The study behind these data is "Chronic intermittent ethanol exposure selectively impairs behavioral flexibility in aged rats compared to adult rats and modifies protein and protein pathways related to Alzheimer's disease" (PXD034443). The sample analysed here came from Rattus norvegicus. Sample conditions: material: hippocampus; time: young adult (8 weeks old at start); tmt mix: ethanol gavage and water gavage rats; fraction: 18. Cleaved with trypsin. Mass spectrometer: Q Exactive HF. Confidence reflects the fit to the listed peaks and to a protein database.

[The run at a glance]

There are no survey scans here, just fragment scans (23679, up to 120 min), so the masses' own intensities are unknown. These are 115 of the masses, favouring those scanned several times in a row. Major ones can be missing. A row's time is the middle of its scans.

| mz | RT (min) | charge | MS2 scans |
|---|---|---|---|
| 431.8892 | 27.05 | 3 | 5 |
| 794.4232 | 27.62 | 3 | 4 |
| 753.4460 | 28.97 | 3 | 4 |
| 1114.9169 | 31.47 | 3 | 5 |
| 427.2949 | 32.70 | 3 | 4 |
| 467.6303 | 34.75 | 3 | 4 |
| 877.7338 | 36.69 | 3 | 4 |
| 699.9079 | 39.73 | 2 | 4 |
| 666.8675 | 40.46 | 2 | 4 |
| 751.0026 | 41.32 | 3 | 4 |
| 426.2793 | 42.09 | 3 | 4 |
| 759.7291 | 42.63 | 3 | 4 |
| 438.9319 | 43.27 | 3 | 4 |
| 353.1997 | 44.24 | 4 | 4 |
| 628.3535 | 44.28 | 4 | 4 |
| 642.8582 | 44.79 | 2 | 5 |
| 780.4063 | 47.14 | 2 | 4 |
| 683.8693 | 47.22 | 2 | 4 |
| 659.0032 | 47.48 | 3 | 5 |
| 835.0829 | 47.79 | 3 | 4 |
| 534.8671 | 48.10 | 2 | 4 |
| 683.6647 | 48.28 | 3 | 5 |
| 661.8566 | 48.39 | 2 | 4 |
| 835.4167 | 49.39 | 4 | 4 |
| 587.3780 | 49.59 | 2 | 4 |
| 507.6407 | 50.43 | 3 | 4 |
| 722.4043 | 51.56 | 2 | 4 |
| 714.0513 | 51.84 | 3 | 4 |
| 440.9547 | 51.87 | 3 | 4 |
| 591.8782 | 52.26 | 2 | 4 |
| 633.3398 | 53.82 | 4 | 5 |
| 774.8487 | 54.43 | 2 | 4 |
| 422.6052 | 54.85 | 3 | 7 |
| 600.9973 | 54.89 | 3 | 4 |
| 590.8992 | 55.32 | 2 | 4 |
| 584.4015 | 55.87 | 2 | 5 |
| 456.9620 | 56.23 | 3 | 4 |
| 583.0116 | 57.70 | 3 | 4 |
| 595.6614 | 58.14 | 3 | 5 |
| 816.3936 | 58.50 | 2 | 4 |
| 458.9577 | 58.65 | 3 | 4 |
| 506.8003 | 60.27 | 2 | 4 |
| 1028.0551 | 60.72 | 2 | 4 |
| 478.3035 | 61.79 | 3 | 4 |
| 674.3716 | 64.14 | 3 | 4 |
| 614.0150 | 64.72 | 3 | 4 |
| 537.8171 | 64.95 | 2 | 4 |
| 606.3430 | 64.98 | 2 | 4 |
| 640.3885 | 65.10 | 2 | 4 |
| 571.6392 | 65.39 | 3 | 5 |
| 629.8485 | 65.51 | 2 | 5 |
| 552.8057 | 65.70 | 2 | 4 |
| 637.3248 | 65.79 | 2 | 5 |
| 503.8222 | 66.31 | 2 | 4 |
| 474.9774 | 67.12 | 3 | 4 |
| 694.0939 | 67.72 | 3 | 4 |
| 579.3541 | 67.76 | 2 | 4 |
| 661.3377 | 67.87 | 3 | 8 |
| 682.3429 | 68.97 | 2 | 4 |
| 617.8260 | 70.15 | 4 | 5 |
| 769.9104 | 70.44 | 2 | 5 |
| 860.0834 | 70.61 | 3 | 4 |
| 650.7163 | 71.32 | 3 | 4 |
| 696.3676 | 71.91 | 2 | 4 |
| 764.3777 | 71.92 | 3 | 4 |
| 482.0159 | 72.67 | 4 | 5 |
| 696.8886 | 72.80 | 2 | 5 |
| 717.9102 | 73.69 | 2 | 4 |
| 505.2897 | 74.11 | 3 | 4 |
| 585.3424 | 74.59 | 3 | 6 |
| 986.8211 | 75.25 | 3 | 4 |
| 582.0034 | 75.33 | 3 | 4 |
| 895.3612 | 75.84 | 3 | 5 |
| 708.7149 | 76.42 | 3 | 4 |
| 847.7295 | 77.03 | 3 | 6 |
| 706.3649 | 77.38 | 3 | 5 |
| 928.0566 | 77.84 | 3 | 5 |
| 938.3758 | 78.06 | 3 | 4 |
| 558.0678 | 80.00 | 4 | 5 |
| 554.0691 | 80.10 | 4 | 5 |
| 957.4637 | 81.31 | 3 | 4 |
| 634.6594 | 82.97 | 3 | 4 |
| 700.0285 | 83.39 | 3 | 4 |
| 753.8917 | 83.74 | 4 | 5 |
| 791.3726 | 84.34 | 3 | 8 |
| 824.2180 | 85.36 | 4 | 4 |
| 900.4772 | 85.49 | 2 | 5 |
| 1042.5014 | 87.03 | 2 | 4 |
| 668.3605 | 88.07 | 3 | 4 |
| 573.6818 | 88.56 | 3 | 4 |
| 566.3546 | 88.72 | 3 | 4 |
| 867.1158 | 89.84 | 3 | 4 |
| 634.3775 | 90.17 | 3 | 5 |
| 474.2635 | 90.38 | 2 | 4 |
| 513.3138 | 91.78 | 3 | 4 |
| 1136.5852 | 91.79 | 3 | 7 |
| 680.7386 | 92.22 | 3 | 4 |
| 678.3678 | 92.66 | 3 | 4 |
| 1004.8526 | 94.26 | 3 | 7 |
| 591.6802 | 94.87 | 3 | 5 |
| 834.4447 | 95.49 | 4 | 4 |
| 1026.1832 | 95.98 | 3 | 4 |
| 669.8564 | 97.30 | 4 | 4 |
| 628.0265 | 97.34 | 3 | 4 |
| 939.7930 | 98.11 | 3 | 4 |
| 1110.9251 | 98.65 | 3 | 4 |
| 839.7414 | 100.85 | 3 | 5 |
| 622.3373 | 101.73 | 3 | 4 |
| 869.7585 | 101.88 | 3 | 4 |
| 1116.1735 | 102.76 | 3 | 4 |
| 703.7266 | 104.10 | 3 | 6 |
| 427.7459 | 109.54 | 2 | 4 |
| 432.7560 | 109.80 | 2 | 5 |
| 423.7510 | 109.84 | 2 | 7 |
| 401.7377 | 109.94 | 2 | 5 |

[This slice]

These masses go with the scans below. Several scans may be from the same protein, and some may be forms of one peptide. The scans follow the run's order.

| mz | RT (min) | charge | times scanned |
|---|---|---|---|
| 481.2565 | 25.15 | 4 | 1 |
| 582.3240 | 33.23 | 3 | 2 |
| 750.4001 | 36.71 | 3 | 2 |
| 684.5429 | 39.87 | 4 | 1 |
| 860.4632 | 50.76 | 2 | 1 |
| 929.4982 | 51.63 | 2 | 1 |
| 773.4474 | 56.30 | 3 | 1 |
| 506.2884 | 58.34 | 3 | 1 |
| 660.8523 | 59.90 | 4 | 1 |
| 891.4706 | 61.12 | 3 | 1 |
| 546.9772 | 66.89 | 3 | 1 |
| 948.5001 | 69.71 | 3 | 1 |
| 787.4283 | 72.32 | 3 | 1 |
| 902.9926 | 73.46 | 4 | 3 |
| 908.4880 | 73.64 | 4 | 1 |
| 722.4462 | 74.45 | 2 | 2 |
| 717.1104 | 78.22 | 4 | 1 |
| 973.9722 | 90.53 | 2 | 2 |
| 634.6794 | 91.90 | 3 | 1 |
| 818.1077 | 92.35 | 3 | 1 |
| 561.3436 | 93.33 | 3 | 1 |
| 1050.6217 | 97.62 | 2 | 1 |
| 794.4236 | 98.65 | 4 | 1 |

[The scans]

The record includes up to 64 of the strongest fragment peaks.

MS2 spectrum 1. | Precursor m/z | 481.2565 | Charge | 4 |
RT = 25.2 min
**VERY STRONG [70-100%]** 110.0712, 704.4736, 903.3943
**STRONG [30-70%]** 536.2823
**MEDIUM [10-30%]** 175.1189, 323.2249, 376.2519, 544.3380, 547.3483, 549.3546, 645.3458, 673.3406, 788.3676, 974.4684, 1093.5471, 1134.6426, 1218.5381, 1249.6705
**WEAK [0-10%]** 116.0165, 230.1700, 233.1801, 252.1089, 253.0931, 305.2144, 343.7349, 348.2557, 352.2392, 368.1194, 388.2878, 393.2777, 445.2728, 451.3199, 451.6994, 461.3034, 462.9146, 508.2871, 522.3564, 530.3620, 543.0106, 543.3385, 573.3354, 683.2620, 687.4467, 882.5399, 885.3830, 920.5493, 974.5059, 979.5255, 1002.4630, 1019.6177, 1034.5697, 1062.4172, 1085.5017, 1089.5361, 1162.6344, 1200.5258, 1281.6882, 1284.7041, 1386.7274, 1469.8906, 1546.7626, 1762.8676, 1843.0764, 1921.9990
Fragment ions: 175.1189 y(1), 704.4736 y(3), 920.5493 y(5), 1019.6177 y(6), 1134.6426 y(7), 1249.6705 y(8), 1386.7274 y(9), 462.9146 y(9)^3+, 1546.7626 y(10), 376.2519 b(1), 536.2823 b(2), 673.3406 b(3), 788.3676 b(4), 903.3943 b(5), 1002.4630 b(6), 1218.5381 b(8), 687.4467 y(3)-NH3, 885.3830 b(5)-H2O, 1085.5017 b(7)-H2O, 1200.5258 b(8)-H2O, 348.2557 a(1), 508.2871 a(2), 645.3458 a(3), 974.4684 a(6), 1921.9990 precursor, 253.0931 HD internal, 368.1194 HDD internal, 530.3620 PK(+304.21) internal, 110.0712 imm(H), 305.2144 cleaved tag
Assignment: (+304.21)-AC(+57.02)HDDVTDPK(+304.21)R
Certainty: near certain
Alternative assignments: none in contention

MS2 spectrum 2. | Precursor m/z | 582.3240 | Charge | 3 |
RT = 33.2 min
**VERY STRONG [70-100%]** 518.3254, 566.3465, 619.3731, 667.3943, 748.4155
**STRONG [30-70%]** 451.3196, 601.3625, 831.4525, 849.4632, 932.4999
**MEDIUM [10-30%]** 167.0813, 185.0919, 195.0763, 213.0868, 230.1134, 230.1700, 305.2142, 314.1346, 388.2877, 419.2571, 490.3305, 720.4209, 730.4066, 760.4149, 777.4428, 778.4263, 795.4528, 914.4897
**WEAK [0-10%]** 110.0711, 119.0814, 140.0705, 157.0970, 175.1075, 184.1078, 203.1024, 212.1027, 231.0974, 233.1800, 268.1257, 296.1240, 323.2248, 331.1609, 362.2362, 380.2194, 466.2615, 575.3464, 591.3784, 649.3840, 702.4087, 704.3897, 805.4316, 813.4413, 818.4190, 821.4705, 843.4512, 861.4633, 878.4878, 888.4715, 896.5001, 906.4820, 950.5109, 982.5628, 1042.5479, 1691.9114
Fragment ions: 451.3196 y(1), 566.3465 y(2), 667.3943 y(3), 795.4528 y(4), 896.5001 y(5), 362.2362 b(1), 419.2571 b(2), 518.3254 b(3), 619.3731 b(4), 748.4155 b(5), 849.4632 b(6), 950.5109 b(7), 649.3840 y(3)-H2O, 777.4428 y(4)-H2O, 778.4263 y(4)-NH3, 878.4878 y(5)-H2O, 601.3625 b(4)-H2O, 730.4066 b(5)-H2O, 831.4525 b(6)-H2O, 932.4999 b(7)-H2O, 490.3305 a(3), 591.3784 a(4), 720.4209 a(5), 821.4705 a(6), 157.0970 GV internal, 175.1075 TT-CO internal, 185.0919 TT-H2O internal, 203.1024 TT internal, 212.1027 TQ-H2O internal, 213.0868 TE-H2O internal, 230.1134 TQ internal, 231.0974 TE internal, 331.1609 TTQ internal, 305.2142 cleaved tag
Assignment: (+304.21)-GGVTETTQTDK(+304.21)
Certainty: near certain
Alternative assignments: none in contention

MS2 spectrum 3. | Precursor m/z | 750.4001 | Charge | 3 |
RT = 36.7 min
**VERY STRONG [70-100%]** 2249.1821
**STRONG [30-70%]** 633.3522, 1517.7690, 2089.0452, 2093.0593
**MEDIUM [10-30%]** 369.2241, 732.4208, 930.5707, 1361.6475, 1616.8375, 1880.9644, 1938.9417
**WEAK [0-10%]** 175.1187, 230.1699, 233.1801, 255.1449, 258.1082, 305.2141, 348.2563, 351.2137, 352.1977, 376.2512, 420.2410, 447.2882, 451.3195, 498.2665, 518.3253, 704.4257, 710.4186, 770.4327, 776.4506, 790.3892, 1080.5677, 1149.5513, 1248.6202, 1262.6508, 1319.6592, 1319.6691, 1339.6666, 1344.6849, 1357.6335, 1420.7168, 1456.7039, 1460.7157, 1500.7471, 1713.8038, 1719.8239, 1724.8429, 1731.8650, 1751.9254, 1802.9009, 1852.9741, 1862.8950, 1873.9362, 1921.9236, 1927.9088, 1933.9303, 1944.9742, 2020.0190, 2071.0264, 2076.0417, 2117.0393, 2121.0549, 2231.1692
Fragment ions: 175.1187 y(1), 369.2241 y(3), 498.2665 y(4), 930.5707 y(5), 1262.6508 y(8), 1319.6691 y(9), 1420.7168 y(10), 1517.7690 y(11), 1616.8375 y(12), 1731.8650 y(13), 1802.9009 y(14), 1873.9362 y(15), 376.2512 b(1), 447.2882 b(2), 518.3253 b(3), 633.3522 b(4), 732.4208 b(5), 1751.9254 b(12), 1880.9644 b(13), 255.1449 y(2)-NH3, 351.2137 y(3)-H2O, 352.1977 y(3)-NH3, 1500.7471 y(11)-NH3, 348.2563 a(1), 704.4257 a(5), 1852.9741 a(13), 2249.1821 precursor, 258.1082 AAD internal, 305.2141 cleaved tag
Assignment: (+304.21)-AAADVPTGGC(+57.02)DK(+304.21)EPPR
Certainty: near certain
Alternative assignments: none in contention

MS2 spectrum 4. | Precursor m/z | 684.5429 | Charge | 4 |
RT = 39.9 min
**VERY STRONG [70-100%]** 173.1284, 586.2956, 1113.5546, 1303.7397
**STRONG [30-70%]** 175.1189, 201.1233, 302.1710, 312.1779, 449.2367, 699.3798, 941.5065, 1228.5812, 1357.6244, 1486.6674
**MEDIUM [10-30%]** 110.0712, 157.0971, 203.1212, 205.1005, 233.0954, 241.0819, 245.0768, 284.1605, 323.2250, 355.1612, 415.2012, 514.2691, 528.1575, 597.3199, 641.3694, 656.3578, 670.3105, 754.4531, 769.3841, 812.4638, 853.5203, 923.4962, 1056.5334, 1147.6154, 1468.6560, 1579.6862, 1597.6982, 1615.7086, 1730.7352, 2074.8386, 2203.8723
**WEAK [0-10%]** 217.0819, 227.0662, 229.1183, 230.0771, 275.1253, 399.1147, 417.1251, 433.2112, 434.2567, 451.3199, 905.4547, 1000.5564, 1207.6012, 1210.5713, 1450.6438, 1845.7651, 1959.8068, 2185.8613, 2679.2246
Fragment ions: 175.1189 y(1), 312.1779 y(2), 449.2367 y(3), 586.2956 y(4), 699.3798 y(5), 812.4638 y(6), 941.5065 y(7), 1056.5334 y(8), 1113.5546 y(9), 1228.5812 y(10), 1357.6244 y(11), 1486.6674 y(12), 1615.7086 y(13), 1730.7352 y(14), 1845.7651 y(15), 1959.8068 y(16), 2074.8386 y(17), 2203.8723 y(18), 201.1233 b(2), 302.1710 b(3), 433.2112 b(4), 923.4962 y(7)-H2O, 1210.5713 y(10)-H2O, 670.3105 y(11)-H2O^2+, 1468.6560 y(12)-H2O, 1597.6982 y(13)-H2O, 2185.8613 y(18)-H2O, 284.1605 b(3)-H2O, 415.2012 b(4)-H2O, 514.2691 b(5)-H2O, 173.1284 a(2), 205.1005 TM-CO internal, 217.0819 ED-CO internal, 227.0662 ED-H2O internal, 229.1183 VE internal, 230.0771 DN internal, 233.0954 TM internal, 245.0768 ED internal, 275.1253 HH internal, 417.1251 EDGD internal, 110.0712 imm(H)
Assignment: SLTMVEDNDDEEEDGDELLHHHR
Certainty: near certain
Alternative assignments: none in contention

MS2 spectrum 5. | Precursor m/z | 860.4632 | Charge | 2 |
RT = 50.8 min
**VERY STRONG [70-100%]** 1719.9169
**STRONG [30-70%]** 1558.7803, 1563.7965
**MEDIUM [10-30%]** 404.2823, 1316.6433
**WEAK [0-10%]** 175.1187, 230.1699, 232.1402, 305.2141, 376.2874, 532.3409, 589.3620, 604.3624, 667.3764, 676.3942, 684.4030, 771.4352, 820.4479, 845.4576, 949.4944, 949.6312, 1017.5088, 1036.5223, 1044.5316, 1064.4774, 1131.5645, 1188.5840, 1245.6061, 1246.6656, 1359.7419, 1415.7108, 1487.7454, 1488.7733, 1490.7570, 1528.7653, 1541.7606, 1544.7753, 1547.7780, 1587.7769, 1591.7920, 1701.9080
Fragment ions: 175.1187 y(1), 232.1402 y(2), 684.4030 y(6), 771.4352 y(7), 1044.5316 y(10), 1131.5645 y(11), 1188.5840 y(12), 1245.6061 y(13), 1316.6433 y(14), 404.2823 b(1), 532.3409 b(3), 589.3620 b(4), 676.3942 b(5), 820.4479 b(7), 949.4944 b(8), 1036.5223 b(9), 1246.6656 b(11), 1359.7419 b(12), 1488.7733 b(13), 667.3764 y(6)-NH3, 376.2874 a(1), 1719.9169 precursor, 305.2141 cleaved tag
Assignment: (+304.21)-VAGGSGSESPLLEGR
Certainty: near certain
Alternative assignments: none in contention

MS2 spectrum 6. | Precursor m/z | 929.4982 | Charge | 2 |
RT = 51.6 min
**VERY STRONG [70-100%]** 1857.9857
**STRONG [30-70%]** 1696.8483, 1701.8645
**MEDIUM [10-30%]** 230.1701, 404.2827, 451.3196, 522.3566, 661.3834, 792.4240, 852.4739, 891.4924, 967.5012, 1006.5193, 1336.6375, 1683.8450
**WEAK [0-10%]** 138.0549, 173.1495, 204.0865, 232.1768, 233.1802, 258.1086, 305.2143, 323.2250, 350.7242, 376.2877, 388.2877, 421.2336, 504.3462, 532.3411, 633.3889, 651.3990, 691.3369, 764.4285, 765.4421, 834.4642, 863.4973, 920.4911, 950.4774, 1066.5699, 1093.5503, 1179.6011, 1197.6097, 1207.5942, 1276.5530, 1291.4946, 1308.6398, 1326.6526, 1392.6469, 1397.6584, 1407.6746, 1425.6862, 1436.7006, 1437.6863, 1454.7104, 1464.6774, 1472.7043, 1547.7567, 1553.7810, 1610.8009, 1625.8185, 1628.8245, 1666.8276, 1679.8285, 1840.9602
Fragment ions: 451.3196 y(1), 522.3566 y(2), 651.3990 y(3), 765.4421 y(4), 852.4739 y(5), 967.5012 y(6), 1066.5699 y(7), 1197.6097 y(8), 1326.6526 y(9), 1454.7104 y(10), 404.2827 b(1), 532.3411 b(2), 661.3834 b(3), 792.4240 b(4), 891.4924 b(5), 1006.5193 b(6), 1093.5503 b(7), 1207.5942 b(8), 1336.6375 b(9), 1407.6746 b(10), 834.4642 y(5)-H2O, 950.4774 y(6)-NH3, 1179.6011 y(8)-H2O, 1308.6398 y(9)-H2O, 1436.7006 y(10)-H2O, 1437.6863 y(10)-NH3, 376.2877 a(1), 504.3462 a(2), 633.3889 a(3), 764.4285 a(4), 863.4973 a(5), 920.4911 precursor-H2O^2+, 1857.9857 precursor, 258.1086 QE internal, 305.2143 cleaved tag
Assignment: (+304.21)-VQEMVDSNEAK(+304.21)
Certainty: near certain
Alternative assignments: none in contention

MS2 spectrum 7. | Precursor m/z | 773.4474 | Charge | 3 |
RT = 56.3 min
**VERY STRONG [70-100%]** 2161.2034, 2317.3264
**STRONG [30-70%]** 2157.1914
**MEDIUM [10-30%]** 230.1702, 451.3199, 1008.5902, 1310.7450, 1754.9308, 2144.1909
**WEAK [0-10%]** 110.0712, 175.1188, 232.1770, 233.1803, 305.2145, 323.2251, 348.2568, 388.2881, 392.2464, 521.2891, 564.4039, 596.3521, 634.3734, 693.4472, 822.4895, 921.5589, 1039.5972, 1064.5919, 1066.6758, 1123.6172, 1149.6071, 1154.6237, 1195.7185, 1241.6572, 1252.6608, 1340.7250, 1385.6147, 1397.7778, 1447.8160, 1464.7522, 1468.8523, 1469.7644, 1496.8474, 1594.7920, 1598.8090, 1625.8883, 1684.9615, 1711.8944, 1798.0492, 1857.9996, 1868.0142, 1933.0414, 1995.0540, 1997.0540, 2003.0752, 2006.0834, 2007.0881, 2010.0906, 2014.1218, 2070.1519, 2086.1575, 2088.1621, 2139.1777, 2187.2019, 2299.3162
Fragment ions: 451.3199 y(1), 564.4039 y(2), 693.4472 y(3), 822.4895 y(4), 921.5589 y(5), 1008.5902 y(6), 1123.6172 y(7), 1252.6608 y(8), 1684.9615 y(9), 1798.0492 y(10), 392.2464 b(1), 521.2891 b(2), 634.3734 b(3), 1066.6758 b(4), 1195.7185 b(5), 1310.7450 b(6), 1397.7778 b(7), 1496.8474 b(8), 1625.8883 b(9), 1754.9308 b(10), 1868.0142 b(11), 1468.8523 a(8), 305.2145 cleaved tag
Assignment: (+304.21)-SELK(+304.21)EDSVEELK(+304.21)
Certainty: near certain
Alternative assignments: none in contention

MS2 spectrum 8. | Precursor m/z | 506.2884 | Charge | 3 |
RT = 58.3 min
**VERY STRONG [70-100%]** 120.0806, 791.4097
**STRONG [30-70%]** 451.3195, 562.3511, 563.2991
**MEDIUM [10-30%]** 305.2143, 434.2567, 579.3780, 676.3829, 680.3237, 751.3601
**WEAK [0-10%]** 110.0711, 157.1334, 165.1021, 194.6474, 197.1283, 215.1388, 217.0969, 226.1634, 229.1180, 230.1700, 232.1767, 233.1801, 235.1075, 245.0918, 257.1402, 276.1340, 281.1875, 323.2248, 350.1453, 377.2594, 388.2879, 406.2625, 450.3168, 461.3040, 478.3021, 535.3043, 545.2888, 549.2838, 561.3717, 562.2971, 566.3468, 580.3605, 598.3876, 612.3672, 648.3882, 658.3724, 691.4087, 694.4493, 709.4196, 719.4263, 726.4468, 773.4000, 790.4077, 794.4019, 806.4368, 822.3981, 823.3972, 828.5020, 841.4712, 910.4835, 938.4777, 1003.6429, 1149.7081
Fragment ions: 451.3195 y(1), 226.1634 y(1)^2+, 579.3780 y(2), 726.4468 y(3), 841.4712 y(4), 434.2567 b(1), 563.2991 b(2), 676.3829 b(3), 791.4097 b(4), 938.4777 b(5), 561.3717 y(2)-H2O, 562.3511 y(2)-NH3, 709.4196 y(3)-NH3, 545.2888 b(2)-H2O, 658.3724 b(3)-H2O, 773.4000 b(4)-H2O, 406.2625 a(1), 535.3043 a(2), 648.3882 a(3), 910.4835 a(5), 229.1180 LD internal, 276.1340 FQ internal, 120.0806 imm(F), 305.2143 cleaved tag
Assignment: (+304.21)-EELDFQK(+304.21)
Certainty: near certain
Alternative assignments: none in contention

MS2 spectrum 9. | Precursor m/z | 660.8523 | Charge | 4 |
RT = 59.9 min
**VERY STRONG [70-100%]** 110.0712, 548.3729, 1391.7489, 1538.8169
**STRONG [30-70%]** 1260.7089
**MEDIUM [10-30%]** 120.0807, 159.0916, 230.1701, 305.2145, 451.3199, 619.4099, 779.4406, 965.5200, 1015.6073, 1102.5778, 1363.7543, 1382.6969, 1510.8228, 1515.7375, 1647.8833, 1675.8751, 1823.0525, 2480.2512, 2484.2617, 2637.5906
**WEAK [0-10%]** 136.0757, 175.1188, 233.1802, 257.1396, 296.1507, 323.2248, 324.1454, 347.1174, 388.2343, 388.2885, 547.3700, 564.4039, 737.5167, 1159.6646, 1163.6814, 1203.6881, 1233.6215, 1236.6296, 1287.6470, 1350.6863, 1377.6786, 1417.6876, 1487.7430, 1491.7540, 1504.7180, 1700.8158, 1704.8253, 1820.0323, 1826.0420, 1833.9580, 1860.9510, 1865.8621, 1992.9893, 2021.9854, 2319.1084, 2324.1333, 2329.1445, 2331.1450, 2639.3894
Fragment ions: 451.3199 y(1), 548.3729 y(2), 619.4099 y(3), 779.4406 y(4), 965.5200 y(5), 1102.5778 y(6), 737.5167 b(1), 1015.6073 b(3), 1203.6881 b(5), 1260.7089 b(6), 1391.7489 b(7), 1538.8169 b(8), 1675.8751 b(9), 2021.9854 b(11), 1363.7543 a(7), 1510.8228 a(8), 1647.8833 a(9), 296.1507 HW-CO internal, 324.1454 HW internal, 347.1174 WC(+57.02) internal, 110.0712 imm(H), 120.0807 imm(F), 136.0757 imm(Y), 159.0916 imm(W), 305.2145 cleaved tag
Assignment: (+304.21)-K(+304.21)YDSTGMFHWC(+57.02)APK(+304.21)
Certainty: near certain
Alternative assignments: none in contention

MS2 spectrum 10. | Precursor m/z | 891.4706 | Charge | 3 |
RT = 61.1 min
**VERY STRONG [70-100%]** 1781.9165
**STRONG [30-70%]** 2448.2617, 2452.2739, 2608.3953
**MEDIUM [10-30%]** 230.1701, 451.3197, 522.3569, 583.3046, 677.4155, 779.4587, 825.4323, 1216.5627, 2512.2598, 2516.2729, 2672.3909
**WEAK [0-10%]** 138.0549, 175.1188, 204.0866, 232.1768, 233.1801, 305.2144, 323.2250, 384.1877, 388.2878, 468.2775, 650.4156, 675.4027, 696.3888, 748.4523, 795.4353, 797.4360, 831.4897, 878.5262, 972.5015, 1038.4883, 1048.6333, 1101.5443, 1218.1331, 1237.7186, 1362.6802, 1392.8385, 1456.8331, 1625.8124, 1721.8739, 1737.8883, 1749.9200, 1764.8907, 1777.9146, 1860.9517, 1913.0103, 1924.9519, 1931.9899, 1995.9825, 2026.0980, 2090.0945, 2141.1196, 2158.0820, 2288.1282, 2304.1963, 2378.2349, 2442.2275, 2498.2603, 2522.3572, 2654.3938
Fragment ions: 451.3197 y(1), 677.4155 y(3), 748.4523 y(4), 1456.8331 y(7), 2090.0945 y(12), 468.2775 b(1), 583.3046 b(2), 696.3888 b(3), 825.4323 b(4), 972.5015 b(5), 1101.5443 b(6), 1216.5627 b(7), 1777.9146 b(9), 1924.9519 b(10), 1995.9825 b(11), 831.4897 y(5)-CH4SO, 1392.8385 y(7)-CH4SO, 1913.0103 y(11)-CH4SO, 2026.0980 y(12)-CH4SO, 2141.1196 y(13)-CH4SO, 1860.9517 b(10)-CH4SO, 1931.9899 b(11)-CH4SO, 2158.0820 b(13)-CH4SO, 797.4360 a(4), 1749.9200 a(9), 2672.3909 precursor, 305.2144 cleaved tag
Assignment: (+304.21)-YDIEFEDK(+304.21)EM(+15.99)APEK(+304.21)
Certainty: near certain
Alternative assignments: none in contention

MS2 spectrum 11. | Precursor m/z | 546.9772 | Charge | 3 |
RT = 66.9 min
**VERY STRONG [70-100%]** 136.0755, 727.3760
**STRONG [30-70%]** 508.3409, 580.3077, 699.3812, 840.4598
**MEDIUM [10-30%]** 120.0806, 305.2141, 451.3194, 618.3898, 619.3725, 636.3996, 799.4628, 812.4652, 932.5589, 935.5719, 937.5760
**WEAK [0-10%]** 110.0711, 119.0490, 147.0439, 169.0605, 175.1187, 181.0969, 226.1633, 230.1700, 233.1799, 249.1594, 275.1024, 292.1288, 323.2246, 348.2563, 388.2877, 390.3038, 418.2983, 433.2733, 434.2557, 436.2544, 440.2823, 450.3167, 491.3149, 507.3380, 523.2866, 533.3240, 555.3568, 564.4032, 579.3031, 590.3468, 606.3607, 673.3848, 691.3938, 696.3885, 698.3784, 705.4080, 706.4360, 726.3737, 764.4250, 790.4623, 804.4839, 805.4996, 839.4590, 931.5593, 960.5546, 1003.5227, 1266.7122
Fragment ions: 451.3194 y(1), 226.1633 y(1)^2+, 508.3409 y(2), 636.3996 y(3), 799.4628 y(4), 436.2544 b(1), 523.2866 b(2), 580.3077 b(3), 727.3760 b(4), 840.4598 b(5), 1003.5227 b(6), 491.3149 y(2)-NH3, 618.3898 y(3)-H2O, 619.3725 y(3)-NH3, 699.3812 a(4), 812.4652 a(5), 292.1288 YQ internal, 120.0806 imm(F), 136.0755 imm(Y), 305.2141 cleaved tag
Assignment: (+304.21)-MSGFIYQGK(+304.21)
Certainty: near certain
Alternative assignments: none in contention

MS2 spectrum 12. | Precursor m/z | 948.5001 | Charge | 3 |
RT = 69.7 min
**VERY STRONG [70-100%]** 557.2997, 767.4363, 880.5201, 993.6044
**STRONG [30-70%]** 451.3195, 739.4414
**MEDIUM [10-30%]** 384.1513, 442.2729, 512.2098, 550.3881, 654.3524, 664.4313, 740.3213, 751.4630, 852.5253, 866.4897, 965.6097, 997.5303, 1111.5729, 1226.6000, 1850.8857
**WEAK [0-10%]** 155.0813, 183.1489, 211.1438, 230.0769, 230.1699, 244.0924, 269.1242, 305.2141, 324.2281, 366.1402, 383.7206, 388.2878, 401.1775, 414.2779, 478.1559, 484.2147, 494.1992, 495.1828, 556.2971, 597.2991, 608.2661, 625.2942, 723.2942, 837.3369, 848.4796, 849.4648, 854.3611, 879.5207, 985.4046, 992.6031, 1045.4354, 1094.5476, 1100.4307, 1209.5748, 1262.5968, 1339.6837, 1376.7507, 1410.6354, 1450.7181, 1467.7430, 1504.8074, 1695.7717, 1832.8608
Fragment ions: 451.3195 y(1), 550.3881 y(2), 664.4313 y(3), 751.4630 y(4), 866.4897 y(5), 997.5303 y(6), 1111.5729 y(7), 1226.6000 y(8), 1339.6837 y(9), 1467.7430 y(10), 1850.8857 y(14), 442.2729 b(1), 557.2997 b(2), 654.3524 b(3), 767.4363 b(4), 880.5201 b(5), 993.6044 b(6), 1376.7507 b(10), 1504.8074 b(11), 848.4796 y(5)-H2O, 849.4648 y(5)-NH3, 1094.5476 y(7)-NH3, 1209.5748 y(8)-NH3, 1450.7181 y(10)-NH3, 1832.8608 y(14)-H2O, 414.2779 a(1), 739.4414 a(4), 852.5253 a(5), 965.6097 a(6), 155.0813 PG internal, 183.1489 PL-CO internal, 211.1438 PL internal, 230.0769 ND internal, 244.0924 DQ internal, 269.1242 PGN internal, 324.2281 PLL internal, 384.1513 PGND internal, 512.2098 PGNDQ internal, 625.2942 PGNDQI internal, 305.2141 cleaved tag
Assignment: (+304.21)-HDPLLIPGNDQIDNMDSNVK(+304.21)
Certainty: near certain
Alternative assignments: none in contention

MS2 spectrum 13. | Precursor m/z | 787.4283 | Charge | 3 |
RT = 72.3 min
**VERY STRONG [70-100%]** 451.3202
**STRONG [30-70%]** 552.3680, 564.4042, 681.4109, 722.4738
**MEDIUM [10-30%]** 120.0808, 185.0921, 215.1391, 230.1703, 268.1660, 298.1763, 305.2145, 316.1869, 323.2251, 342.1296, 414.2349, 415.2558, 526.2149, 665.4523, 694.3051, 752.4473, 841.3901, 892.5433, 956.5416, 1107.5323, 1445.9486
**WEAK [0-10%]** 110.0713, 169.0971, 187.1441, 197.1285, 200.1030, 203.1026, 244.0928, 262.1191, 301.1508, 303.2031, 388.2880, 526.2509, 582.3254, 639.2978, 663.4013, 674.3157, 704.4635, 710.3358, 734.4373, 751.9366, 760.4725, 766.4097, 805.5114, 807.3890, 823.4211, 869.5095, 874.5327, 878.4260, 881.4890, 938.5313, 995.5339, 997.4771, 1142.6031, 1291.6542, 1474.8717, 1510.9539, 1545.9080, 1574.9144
Fragment ions: 451.3202 y(1), 564.4042 y(2), 665.4523 y(3), 722.4738 y(4), 869.5095 y(5), 956.5416 y(6), 215.1391 b(2), 414.2349 b(4), 582.3254 b(6), 766.4097 b(8), 1107.5323 b(11), 1291.6542 b(13), 704.4635 y(4)-H2O, 805.5114 y(5)-CH4SO, 892.5433 y(6)-CH4SO, 938.5313 y(6)-H2O, 197.1285 b(2)-H2O, 268.1660 b(3)-H2O, 187.1441 a(2), 301.1508 TAQ internal, 342.1296 PED internal, 526.2149 PSPED internal, 526.2509 PEDLA internal, 639.2978 PSPEDL internal, 305.2145 cleaved tag
Assignment: LTAQPAPSPEDLALSM(+15.99)GTIK(+304.21)
Certainty: near certain
Alternative assignments: none in contention

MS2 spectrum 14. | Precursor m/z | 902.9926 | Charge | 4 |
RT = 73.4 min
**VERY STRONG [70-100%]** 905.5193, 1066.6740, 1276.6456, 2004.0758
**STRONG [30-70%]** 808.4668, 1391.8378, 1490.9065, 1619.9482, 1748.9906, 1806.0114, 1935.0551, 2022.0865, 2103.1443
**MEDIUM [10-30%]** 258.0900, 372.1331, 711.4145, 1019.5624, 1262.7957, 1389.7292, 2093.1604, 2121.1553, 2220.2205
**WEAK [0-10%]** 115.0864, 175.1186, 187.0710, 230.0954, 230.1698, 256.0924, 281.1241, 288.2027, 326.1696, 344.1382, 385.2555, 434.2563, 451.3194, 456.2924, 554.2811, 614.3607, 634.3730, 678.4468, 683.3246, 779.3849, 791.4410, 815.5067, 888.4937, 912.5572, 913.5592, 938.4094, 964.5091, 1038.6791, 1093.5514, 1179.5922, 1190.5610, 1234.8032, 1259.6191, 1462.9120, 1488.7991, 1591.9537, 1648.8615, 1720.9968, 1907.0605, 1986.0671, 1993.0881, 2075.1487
Fragment ions: 175.1186 y(1), 288.2027 y(2), 385.2555 y(3), 456.2924 y(4), 614.3607 y(6), 711.4145 y(7), 808.4668 y(8), 905.5193 y(9), 1019.5624 y(10), 1179.5922 y(11), 1276.6456 y(12), 1389.7292 y(13), 1488.7991 y(14), 434.2563 b(1), 634.3730 b(3), 1066.6740 b(4), 1262.7957 b(6), 1391.8378 b(7), 1490.9065 b(8), 1619.9482 b(9), 1748.9906 b(10), 1806.0114 b(11), 1935.0551 b(12), 2022.0865 b(13), 2121.1553 b(14), 2220.2205 b(15), 791.4410 y(8)-NH3, 888.4937 y(9)-NH3, 1259.6191 y(12)-NH3, 2004.0758 b(13)-H2O, 2103.1443 b(14)-H2O, 1038.6791 a(4), 1234.8032 a(6), 1462.9120 a(8), 1591.9537 a(9), 1720.9968 a(10), 1907.0605 a(12), 2093.1604 a(14), 187.0710 EG internal, 230.0954 PC(+57.02)-CO internal, 258.0900 PC(+57.02) internal, 326.1696 PVE internal, 372.1331 PC(+57.02)N internal, 554.2811 PVEVE internal, 683.3246 PVEVEE internal
Assignment: (+304.21)-ETVK(+304.21)PVEVEEGESVVLPC(+57.02)NPPPSAAPLR
Certainty: near certain
Alternative assignments: none in contention
Likely interfering peptide: (+304.21)-SQDSGIAEMEELPVPHNIK(+304.21), 3+, precursor 901.48. Ions: 451.3194 y(1), 678.4468 y(3), 779.3849 b(5), 815.5067 y(4), 912.5572 y(5)

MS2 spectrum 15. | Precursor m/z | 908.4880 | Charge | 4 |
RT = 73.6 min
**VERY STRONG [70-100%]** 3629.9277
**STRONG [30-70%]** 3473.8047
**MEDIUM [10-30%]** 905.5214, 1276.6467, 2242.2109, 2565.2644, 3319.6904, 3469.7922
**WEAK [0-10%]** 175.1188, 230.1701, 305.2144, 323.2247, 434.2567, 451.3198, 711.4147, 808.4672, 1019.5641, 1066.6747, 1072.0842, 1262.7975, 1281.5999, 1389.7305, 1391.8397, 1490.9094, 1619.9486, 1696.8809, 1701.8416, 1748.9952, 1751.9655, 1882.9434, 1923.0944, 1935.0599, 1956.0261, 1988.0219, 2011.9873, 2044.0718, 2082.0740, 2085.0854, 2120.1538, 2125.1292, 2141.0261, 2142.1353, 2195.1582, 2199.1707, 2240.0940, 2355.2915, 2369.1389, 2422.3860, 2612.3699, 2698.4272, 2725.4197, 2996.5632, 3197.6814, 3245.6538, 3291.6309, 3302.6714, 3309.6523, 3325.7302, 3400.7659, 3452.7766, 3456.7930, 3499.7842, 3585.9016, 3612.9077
Fragment ions: nothing assigned
Assignment: unknown

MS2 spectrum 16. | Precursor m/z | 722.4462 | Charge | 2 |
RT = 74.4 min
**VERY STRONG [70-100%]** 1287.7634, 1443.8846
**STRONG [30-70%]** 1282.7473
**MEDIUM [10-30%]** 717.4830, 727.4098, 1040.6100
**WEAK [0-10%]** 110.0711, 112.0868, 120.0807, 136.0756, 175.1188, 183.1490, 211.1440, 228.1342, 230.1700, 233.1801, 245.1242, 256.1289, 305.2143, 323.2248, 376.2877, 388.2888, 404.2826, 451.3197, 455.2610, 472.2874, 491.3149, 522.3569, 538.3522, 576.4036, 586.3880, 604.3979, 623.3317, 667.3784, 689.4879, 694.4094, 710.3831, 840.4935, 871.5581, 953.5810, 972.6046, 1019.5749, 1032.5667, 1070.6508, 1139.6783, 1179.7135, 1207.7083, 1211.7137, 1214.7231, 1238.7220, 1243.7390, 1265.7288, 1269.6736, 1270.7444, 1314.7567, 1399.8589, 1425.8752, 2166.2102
Fragment ions: 175.1188 y(1), 472.2874 y(4), 727.4098 y(7), 840.4935 y(8), 953.5810 y(9), 1040.6100 y(10), 404.2826 b(1), 491.3149 b(2), 604.3979 b(3), 717.4830 b(4), 871.5581 b(6), 972.6046 b(7), 245.1242 y(2)-NH3, 455.2610 y(4)-NH3, 710.3831 y(7)-NH3, 586.3880 b(3)-H2O, 376.2877 a(1), 576.4036 a(3), 689.4879 a(4), 1443.8846 precursor, 256.1289 PGT internal, 112.0868 imm(R-NH3), 305.2143 cleaved tag
Assignment: (+304.21)-VSILPGTPLSR
Certainty: near certain
Alternative assignments: none in contention

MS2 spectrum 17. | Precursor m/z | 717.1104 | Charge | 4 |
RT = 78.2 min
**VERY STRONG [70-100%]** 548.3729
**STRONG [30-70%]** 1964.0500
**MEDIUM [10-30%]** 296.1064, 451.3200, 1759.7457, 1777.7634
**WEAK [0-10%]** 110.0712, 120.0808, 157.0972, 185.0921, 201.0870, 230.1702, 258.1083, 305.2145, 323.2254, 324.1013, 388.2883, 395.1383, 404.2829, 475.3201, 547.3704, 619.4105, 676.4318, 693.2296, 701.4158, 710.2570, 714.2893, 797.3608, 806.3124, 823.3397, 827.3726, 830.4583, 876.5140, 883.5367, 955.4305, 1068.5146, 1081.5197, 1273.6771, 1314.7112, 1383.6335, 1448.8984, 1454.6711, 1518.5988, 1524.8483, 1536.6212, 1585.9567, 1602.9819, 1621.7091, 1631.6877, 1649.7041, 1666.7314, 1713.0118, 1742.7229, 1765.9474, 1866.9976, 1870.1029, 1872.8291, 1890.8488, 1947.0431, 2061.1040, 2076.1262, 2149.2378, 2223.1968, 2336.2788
Fragment ions: 451.3200 y(1), 548.3729 y(2), 619.4105 y(3), 676.4318 y(4), 876.5140 y(6), 324.1013 b(2), 395.1383 b(3), 710.2570 b(6), 823.3397 b(7), 1536.6212 b(14), 1649.7041 b(15), 1777.7634 b(16), 1890.8488 b(17), 1866.9976 y(15)-H2O, 693.2296 b(6)-NH3, 806.3124 b(7)-NH3, 1518.5988 b(14)-H2O, 1631.6877 b(15)-H2O, 1759.7457 b(16)-H2O, 1872.8291 b(17)-H2O, 296.1064 a(2), 1621.7091 a(15), 201.0870 AE internal, 258.1083 AEG internal, 110.0712 imm(H), 305.2145 cleaved tag
Assignment: C(+57.02)YASNNLGTAMSHEIQLVAEGAPK(+304.21)
Certainty: near certain
Alternative assignments: none in contention

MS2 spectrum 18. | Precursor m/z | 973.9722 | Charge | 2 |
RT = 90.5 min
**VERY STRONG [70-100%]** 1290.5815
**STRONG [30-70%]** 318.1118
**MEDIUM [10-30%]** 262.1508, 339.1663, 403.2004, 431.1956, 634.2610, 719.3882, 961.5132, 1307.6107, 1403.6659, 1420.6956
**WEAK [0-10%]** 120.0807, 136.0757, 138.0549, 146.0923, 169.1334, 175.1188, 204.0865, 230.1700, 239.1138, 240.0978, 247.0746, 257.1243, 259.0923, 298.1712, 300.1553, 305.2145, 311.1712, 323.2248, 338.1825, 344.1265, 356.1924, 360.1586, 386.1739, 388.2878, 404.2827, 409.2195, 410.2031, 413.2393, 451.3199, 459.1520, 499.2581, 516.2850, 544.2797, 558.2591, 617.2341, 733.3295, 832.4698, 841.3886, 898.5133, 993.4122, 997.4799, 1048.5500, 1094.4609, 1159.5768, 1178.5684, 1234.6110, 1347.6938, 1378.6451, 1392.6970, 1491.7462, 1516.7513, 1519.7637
Fragment ions: 175.1188 y(1), 262.1508 y(2), 634.2610 y(5), 733.3295 y(6), 993.4122 y(8), 1094.4609 y(9), 1290.5815 y(11), 1403.6659 y(12), 1516.7513 y(13), 247.0746 b(2), 318.1118 b(3), 431.1956 b(4), 544.2797 b(5), 617.2341 y(5)-NH3, 403.2004 a(4), 516.2850 a(5), 300.1553 DAL internal, 360.1586 MEV internal, 413.2393 DALI internal, 558.2591 PVTME internal
Assignment: MDALIIPVTMEVPC(+57.02)DSR
Certainty: near certain
Alternative assignments: none in contention

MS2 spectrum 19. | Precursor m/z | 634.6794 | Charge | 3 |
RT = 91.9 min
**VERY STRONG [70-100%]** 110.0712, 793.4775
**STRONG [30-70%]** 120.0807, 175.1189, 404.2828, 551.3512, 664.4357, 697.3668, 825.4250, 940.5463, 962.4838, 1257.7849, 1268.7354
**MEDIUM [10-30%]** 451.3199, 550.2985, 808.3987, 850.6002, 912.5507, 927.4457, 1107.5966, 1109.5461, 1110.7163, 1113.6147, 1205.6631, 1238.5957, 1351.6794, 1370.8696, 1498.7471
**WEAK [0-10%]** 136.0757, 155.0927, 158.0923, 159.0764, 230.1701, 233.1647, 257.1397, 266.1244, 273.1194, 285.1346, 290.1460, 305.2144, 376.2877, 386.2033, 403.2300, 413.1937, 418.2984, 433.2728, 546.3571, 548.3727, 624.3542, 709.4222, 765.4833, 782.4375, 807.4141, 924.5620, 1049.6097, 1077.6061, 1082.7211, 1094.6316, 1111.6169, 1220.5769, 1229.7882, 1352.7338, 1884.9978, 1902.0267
Fragment ions: 175.1189 y(1), 290.1460 y(2), 403.2300 y(3), 550.2985 y(4), 697.3668 y(5), 825.4250 y(6), 962.4838 y(7), 1109.5461 y(8), 1238.5957 y(9), 1351.6794 y(10), 1498.7471 y(11), 404.2828 b(1), 551.3512 b(2), 664.4357 b(3), 793.4775 b(4), 940.5463 b(5), 1077.6061 b(6), 1205.6631 b(7), 1352.7338 b(8), 158.0923 y(1)-NH3, 273.1194 y(2)-NH3, 386.2033 y(3)-NH3, 807.4141 y(6)-H2O, 808.3987 y(6)-NH3, 1220.5769 y(9)-H2O, 376.2877 a(1), 765.4833 a(4), 912.5507 a(5), 1049.6097 a(6), 1902.0267 precursor, 257.1397 FH-CO internal, 266.1244 HQ internal, 285.1346 FH internal, 413.1937 FHQ internal, 110.0712 imm(H), 120.0807 imm(F), 305.2144 cleaved tag
Assignment: (+304.21)-VFLEFHQFFLDR
Certainty: near certain
Alternative assignments: none in contention

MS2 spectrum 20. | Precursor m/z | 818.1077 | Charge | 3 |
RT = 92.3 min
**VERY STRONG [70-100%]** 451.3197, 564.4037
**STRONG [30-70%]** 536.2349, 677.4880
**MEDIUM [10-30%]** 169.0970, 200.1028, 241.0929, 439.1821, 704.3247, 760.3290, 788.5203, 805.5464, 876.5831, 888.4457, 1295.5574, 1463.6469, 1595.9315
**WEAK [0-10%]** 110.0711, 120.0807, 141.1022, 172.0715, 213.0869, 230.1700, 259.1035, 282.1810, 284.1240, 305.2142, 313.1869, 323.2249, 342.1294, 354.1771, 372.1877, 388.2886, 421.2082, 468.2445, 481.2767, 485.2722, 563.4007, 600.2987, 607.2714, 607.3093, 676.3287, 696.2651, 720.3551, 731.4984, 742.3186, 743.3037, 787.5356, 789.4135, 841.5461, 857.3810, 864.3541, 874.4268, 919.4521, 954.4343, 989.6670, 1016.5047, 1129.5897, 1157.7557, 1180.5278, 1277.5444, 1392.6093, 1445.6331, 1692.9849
Fragment ions: 451.3197 y(1), 564.4037 y(2), 677.4880 y(3), 805.5464 y(4), 876.5831 y(5), 989.6670 y(6), 1157.7557 y(8), 1595.9315 y(12), 1692.9849 y(13), 172.0715 b(2), 259.1035 b(3), 372.1877 b(4), 485.2722 b(5), 600.2987 b(6), 760.3290 b(7), 857.3810 b(8), 954.4343 b(9), 1180.5278 b(11), 1295.5574 b(12), 1392.6093 b(13), 1463.6469 b(14), 787.5356 y(4)-H2O, 788.5203 y(4)-NH3, 241.0929 b(3)-H2O, 354.1771 b(4)-H2O, 468.2445 b(5)-NH3, 742.3186 b(7)-H2O, 743.3037 b(7)-NH3, 1277.5444 b(12)-H2O, 1445.6331 b(14)-H2O, 141.1022 PA-CO internal, 169.0970 PA internal, 200.1028 AQ internal, 213.0869 DP internal, 282.1810 PAI internal, 284.1240 DPA internal, 313.1869 IAQ internal, 342.1294 PED internal, 421.2082 PPPE internal, 439.1821 PPED internal, 481.2767 PAIAQ internal, 536.2349 PPPED internal, 607.2714 PPEDPA internal, 305.2142 cleaved tag
Assignment: NGSLLDC(+57.02)PPPEDPAIAQLLK(+304.21)
Certainty: near certain
Alternative assignments: none in contention

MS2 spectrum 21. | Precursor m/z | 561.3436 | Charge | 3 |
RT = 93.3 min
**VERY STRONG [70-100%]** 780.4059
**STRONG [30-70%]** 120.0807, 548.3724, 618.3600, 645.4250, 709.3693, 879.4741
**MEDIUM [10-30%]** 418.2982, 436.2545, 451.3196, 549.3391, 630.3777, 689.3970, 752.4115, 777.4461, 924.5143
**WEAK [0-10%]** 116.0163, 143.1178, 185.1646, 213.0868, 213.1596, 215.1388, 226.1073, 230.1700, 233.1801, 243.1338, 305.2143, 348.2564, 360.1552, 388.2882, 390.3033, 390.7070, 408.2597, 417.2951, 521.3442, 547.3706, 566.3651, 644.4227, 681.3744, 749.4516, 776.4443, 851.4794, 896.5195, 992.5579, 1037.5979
Fragment ions: 451.3196 y(1), 548.3724 y(2), 645.4250 y(3), 418.2982 b(1), 630.3777 b(3), 777.4461 b(4), 924.5143 b(5), 1037.5979 b(6), 390.3033 a(1), 749.4516 a(4), 896.5195 a(5), 213.0868 PD internal, 360.1552 PDF internal, 120.0807 imm(F), 305.2143 cleaved tag
Assignment: (+304.21)-IPDFFIPPK(+304.21)
Certainty: near certain
Alternative assignments: none in contention

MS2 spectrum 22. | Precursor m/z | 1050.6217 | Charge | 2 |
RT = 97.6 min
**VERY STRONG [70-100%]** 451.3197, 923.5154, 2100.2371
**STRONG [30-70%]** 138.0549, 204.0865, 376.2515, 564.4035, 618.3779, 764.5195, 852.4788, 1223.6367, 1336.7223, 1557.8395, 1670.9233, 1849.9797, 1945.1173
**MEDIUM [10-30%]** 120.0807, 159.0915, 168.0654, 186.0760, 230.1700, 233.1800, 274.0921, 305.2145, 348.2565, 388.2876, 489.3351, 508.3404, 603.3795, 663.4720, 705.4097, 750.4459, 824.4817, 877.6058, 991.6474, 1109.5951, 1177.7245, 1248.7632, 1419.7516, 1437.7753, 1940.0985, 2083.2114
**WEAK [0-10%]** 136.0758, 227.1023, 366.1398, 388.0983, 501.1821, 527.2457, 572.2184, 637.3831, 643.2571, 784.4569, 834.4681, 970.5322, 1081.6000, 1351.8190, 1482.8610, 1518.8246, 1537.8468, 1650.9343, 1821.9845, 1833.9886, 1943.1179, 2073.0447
Fragment ions: 451.3197 y(1), 564.4035 y(2), 663.4720 y(3), 764.5195 y(4), 877.6058 y(5), 991.6474 y(6), 1177.7245 y(7), 1248.7632 y(8), 1482.8610 y(10), 376.2515 b(1), 489.3351 b(2), 618.3779 b(3), 705.4097 b(4), 852.4788 b(5), 923.5154 b(6), 1109.5951 b(7), 1223.6367 b(8), 1336.7223 b(9), 1437.7753 b(10), 834.4681 b(5)-H2O, 1419.7516 b(10)-H2O, 1518.8246 b(11)-H2O, 348.2565 a(1), 824.4817 a(5), 1081.6000 a(7), 2100.2371 precursor, 120.0807 imm(F), 159.0915 imm(W), 305.2145 cleaved tag
Assignment: (+304.21)-AIESFAWNITVLK(+304.21)
Certainty: near certain
Alternative assignments: none in contention

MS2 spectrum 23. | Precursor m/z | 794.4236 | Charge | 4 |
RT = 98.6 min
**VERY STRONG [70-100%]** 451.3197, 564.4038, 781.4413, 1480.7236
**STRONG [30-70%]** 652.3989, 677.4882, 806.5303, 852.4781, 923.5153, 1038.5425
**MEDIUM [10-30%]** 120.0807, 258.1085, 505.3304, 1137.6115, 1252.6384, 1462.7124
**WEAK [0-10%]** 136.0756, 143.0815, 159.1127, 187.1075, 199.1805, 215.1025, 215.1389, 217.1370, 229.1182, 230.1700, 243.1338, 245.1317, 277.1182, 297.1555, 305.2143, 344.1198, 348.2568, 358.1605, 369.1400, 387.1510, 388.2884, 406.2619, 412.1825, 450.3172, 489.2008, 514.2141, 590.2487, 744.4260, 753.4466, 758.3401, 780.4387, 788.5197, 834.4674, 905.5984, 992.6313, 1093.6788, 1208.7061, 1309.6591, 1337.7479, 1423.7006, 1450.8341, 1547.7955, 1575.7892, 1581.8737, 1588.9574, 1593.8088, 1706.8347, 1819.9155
Fragment ions: 451.3197 y(1), 564.4038 y(2), 677.4882 y(3), 806.5303 y(4), 905.5984 y(5), 992.6313 y(6), 1093.6788 y(7), 1208.7061 y(8), 1337.7479 y(9), 1450.8341 y(10), 1581.8737 y(11), 406.2619 b(1), 505.3304 b(2), 652.3989 b(3), 781.4413 b(4), 852.4781 b(5), 923.5153 b(6), 1038.5425 b(7), 1137.6115 b(8), 1252.6384 b(9), 1309.6591 b(10), 1423.7006 b(11), 1480.7236 b(12), 1593.8088 b(13), 788.5197 y(4)-H2O, 834.4674 b(5)-H2O, 1462.7124 b(12)-H2O, 1575.7892 b(13)-H2O, 1706.8347 b(14)-H2O, 1819.9155 b(15)-H2O, 753.4466 a(4), 143.0815 AA internal, 159.1127 SV-CO internal, 187.1075 SV internal, 215.1025 DV internal, 215.1389 LE-CO internal, 217.1370 IM-CO internal, 229.1182 VE internal, 243.1338 LE internal, 245.1317 IM internal, 258.1085 AAD internal, 277.1182 FE internal, 344.1198 DGNG internal, 358.1605 LED internal, 387.1510 EAAD internal, 489.2008 MLED internal, 120.0807 imm(F), 305.2143 cleaved tag
Assignment: (+304.21)-TVFEAADVDGNGIMLEDTSVELIK(+304.21)
Certainty: near certain
Alternative assignments: none in contention

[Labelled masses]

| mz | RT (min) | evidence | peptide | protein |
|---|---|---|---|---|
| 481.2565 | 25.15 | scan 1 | (+304.21)-AC(+57.02)HDDVTDPK(+304.21)R | Kcnma1 |
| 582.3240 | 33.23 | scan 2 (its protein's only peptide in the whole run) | (+304.21)-GGVTETTQTDK(+304.21) | Bag3 (rests on one peptide) |
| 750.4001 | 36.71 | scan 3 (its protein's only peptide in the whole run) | (+304.21)-AAADVPTGGC(+57.02)DK(+304.21)EPPR | Lmtk3 (rests on one peptide) |
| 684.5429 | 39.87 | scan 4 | SLTMVEDNDDEEEDGDELLHHHR | Lmna |
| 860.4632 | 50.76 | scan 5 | (+304.21)-VAGGSGSESPLLEGR | Ptdss2 |
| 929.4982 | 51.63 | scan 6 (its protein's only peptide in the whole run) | (+304.21)-VQEMVDSNEAK(+304.21) | Gapvd1 (rests on one peptide) |
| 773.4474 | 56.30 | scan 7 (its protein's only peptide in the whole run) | (+304.21)-SELK(+304.21)EDSVEELK(+304.21) | Rpap3 (rests on one peptide) |
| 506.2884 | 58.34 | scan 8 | (+304.21)-EELDFQK(+304.21) | Lmna |
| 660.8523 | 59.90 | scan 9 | (+304.21)-K(+304.21)YDSTGMFHWC(+57.02)APK(+304.21) | Kcnma1 |
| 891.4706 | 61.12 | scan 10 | (+304.21)-YDIEFEDK(+304.21)EM(+15.99)APEK(+304.21) | L1cam |
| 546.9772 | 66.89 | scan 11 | (+304.21)-MSGFIYQGK(+304.21) | Arhgef7 |
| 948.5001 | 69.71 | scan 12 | (+304.21)-HDPLLIPGNDQIDNMDSNVK(+304.21) | Kcnma1 |
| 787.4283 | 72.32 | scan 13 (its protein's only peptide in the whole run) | LTAQPAPSPEDLALSM(+15.99)GTIK(+304.21) | A1i3 (or a close relative) (rests on one peptide) |
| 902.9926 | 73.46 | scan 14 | (+304.21)-ETVK(+304.21)PVEVEEGESVVLPC(+57.02)NPPPSAAPLR | L1cam |
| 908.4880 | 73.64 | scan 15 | unassigned | - |
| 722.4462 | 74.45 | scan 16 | (+304.21)-VSILPGTPLSR | Kcnma1 |
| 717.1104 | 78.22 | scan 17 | C(+57.02)YASNNLGTAMSHEIQLVAEGAPK(+304.21) | L1cam |
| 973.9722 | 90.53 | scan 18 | MDALIIPVTMEVPC(+57.02)DSR | Kcnma1 |
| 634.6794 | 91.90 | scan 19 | (+304.21)-VFLEFHQFFLDR | Arhgef12 |
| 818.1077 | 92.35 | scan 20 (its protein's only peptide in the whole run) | NGSLLDC(+57.02)PPPEDPAIAQLLK(+304.21) | Pik3r4 (rests on one peptide) |
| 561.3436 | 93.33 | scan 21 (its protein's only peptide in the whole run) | (+304.21)-IPDFFIPPK(+304.21) | C2cd4c (rests on one peptide) |
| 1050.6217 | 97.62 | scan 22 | (+304.21)-AIESFAWNITVLK(+304.21) | Plcl1 |
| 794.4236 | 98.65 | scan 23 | (+304.21)-TVFEAADVDGNGIMLEDTSVELIK(+304.21) | Plcl1 |

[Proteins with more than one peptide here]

- Scans 1, 9, 12, 16 and 18: 5 peptides of Calcium-activated potassium channel subunit alpha-1 (Kcnma1, Q62976). These scans cover residues 67-83, 684-694, 735-768 and 846-856 of its 1209 residues.
- Scans 4 and 8: 2 peptides of Prelamin-A/C (Lmna, P48679). These scans cover residues 202-208 and 546-568 of its 665 residues.
- Scans 10, 14 and 17: 3 peptides of Neural cell adhesion molecule L1 (L1cam, Q05695). These scans cover residues 113-136, 140-167 and 647-660 of its 1259 residues.
- Scans 22 and 23: 2 peptides of Inactive phospholipase C-like protein 1 (Plcl1, Q62688). These scans cover residues 247-270 and 1024-1036 of its 1096 residues.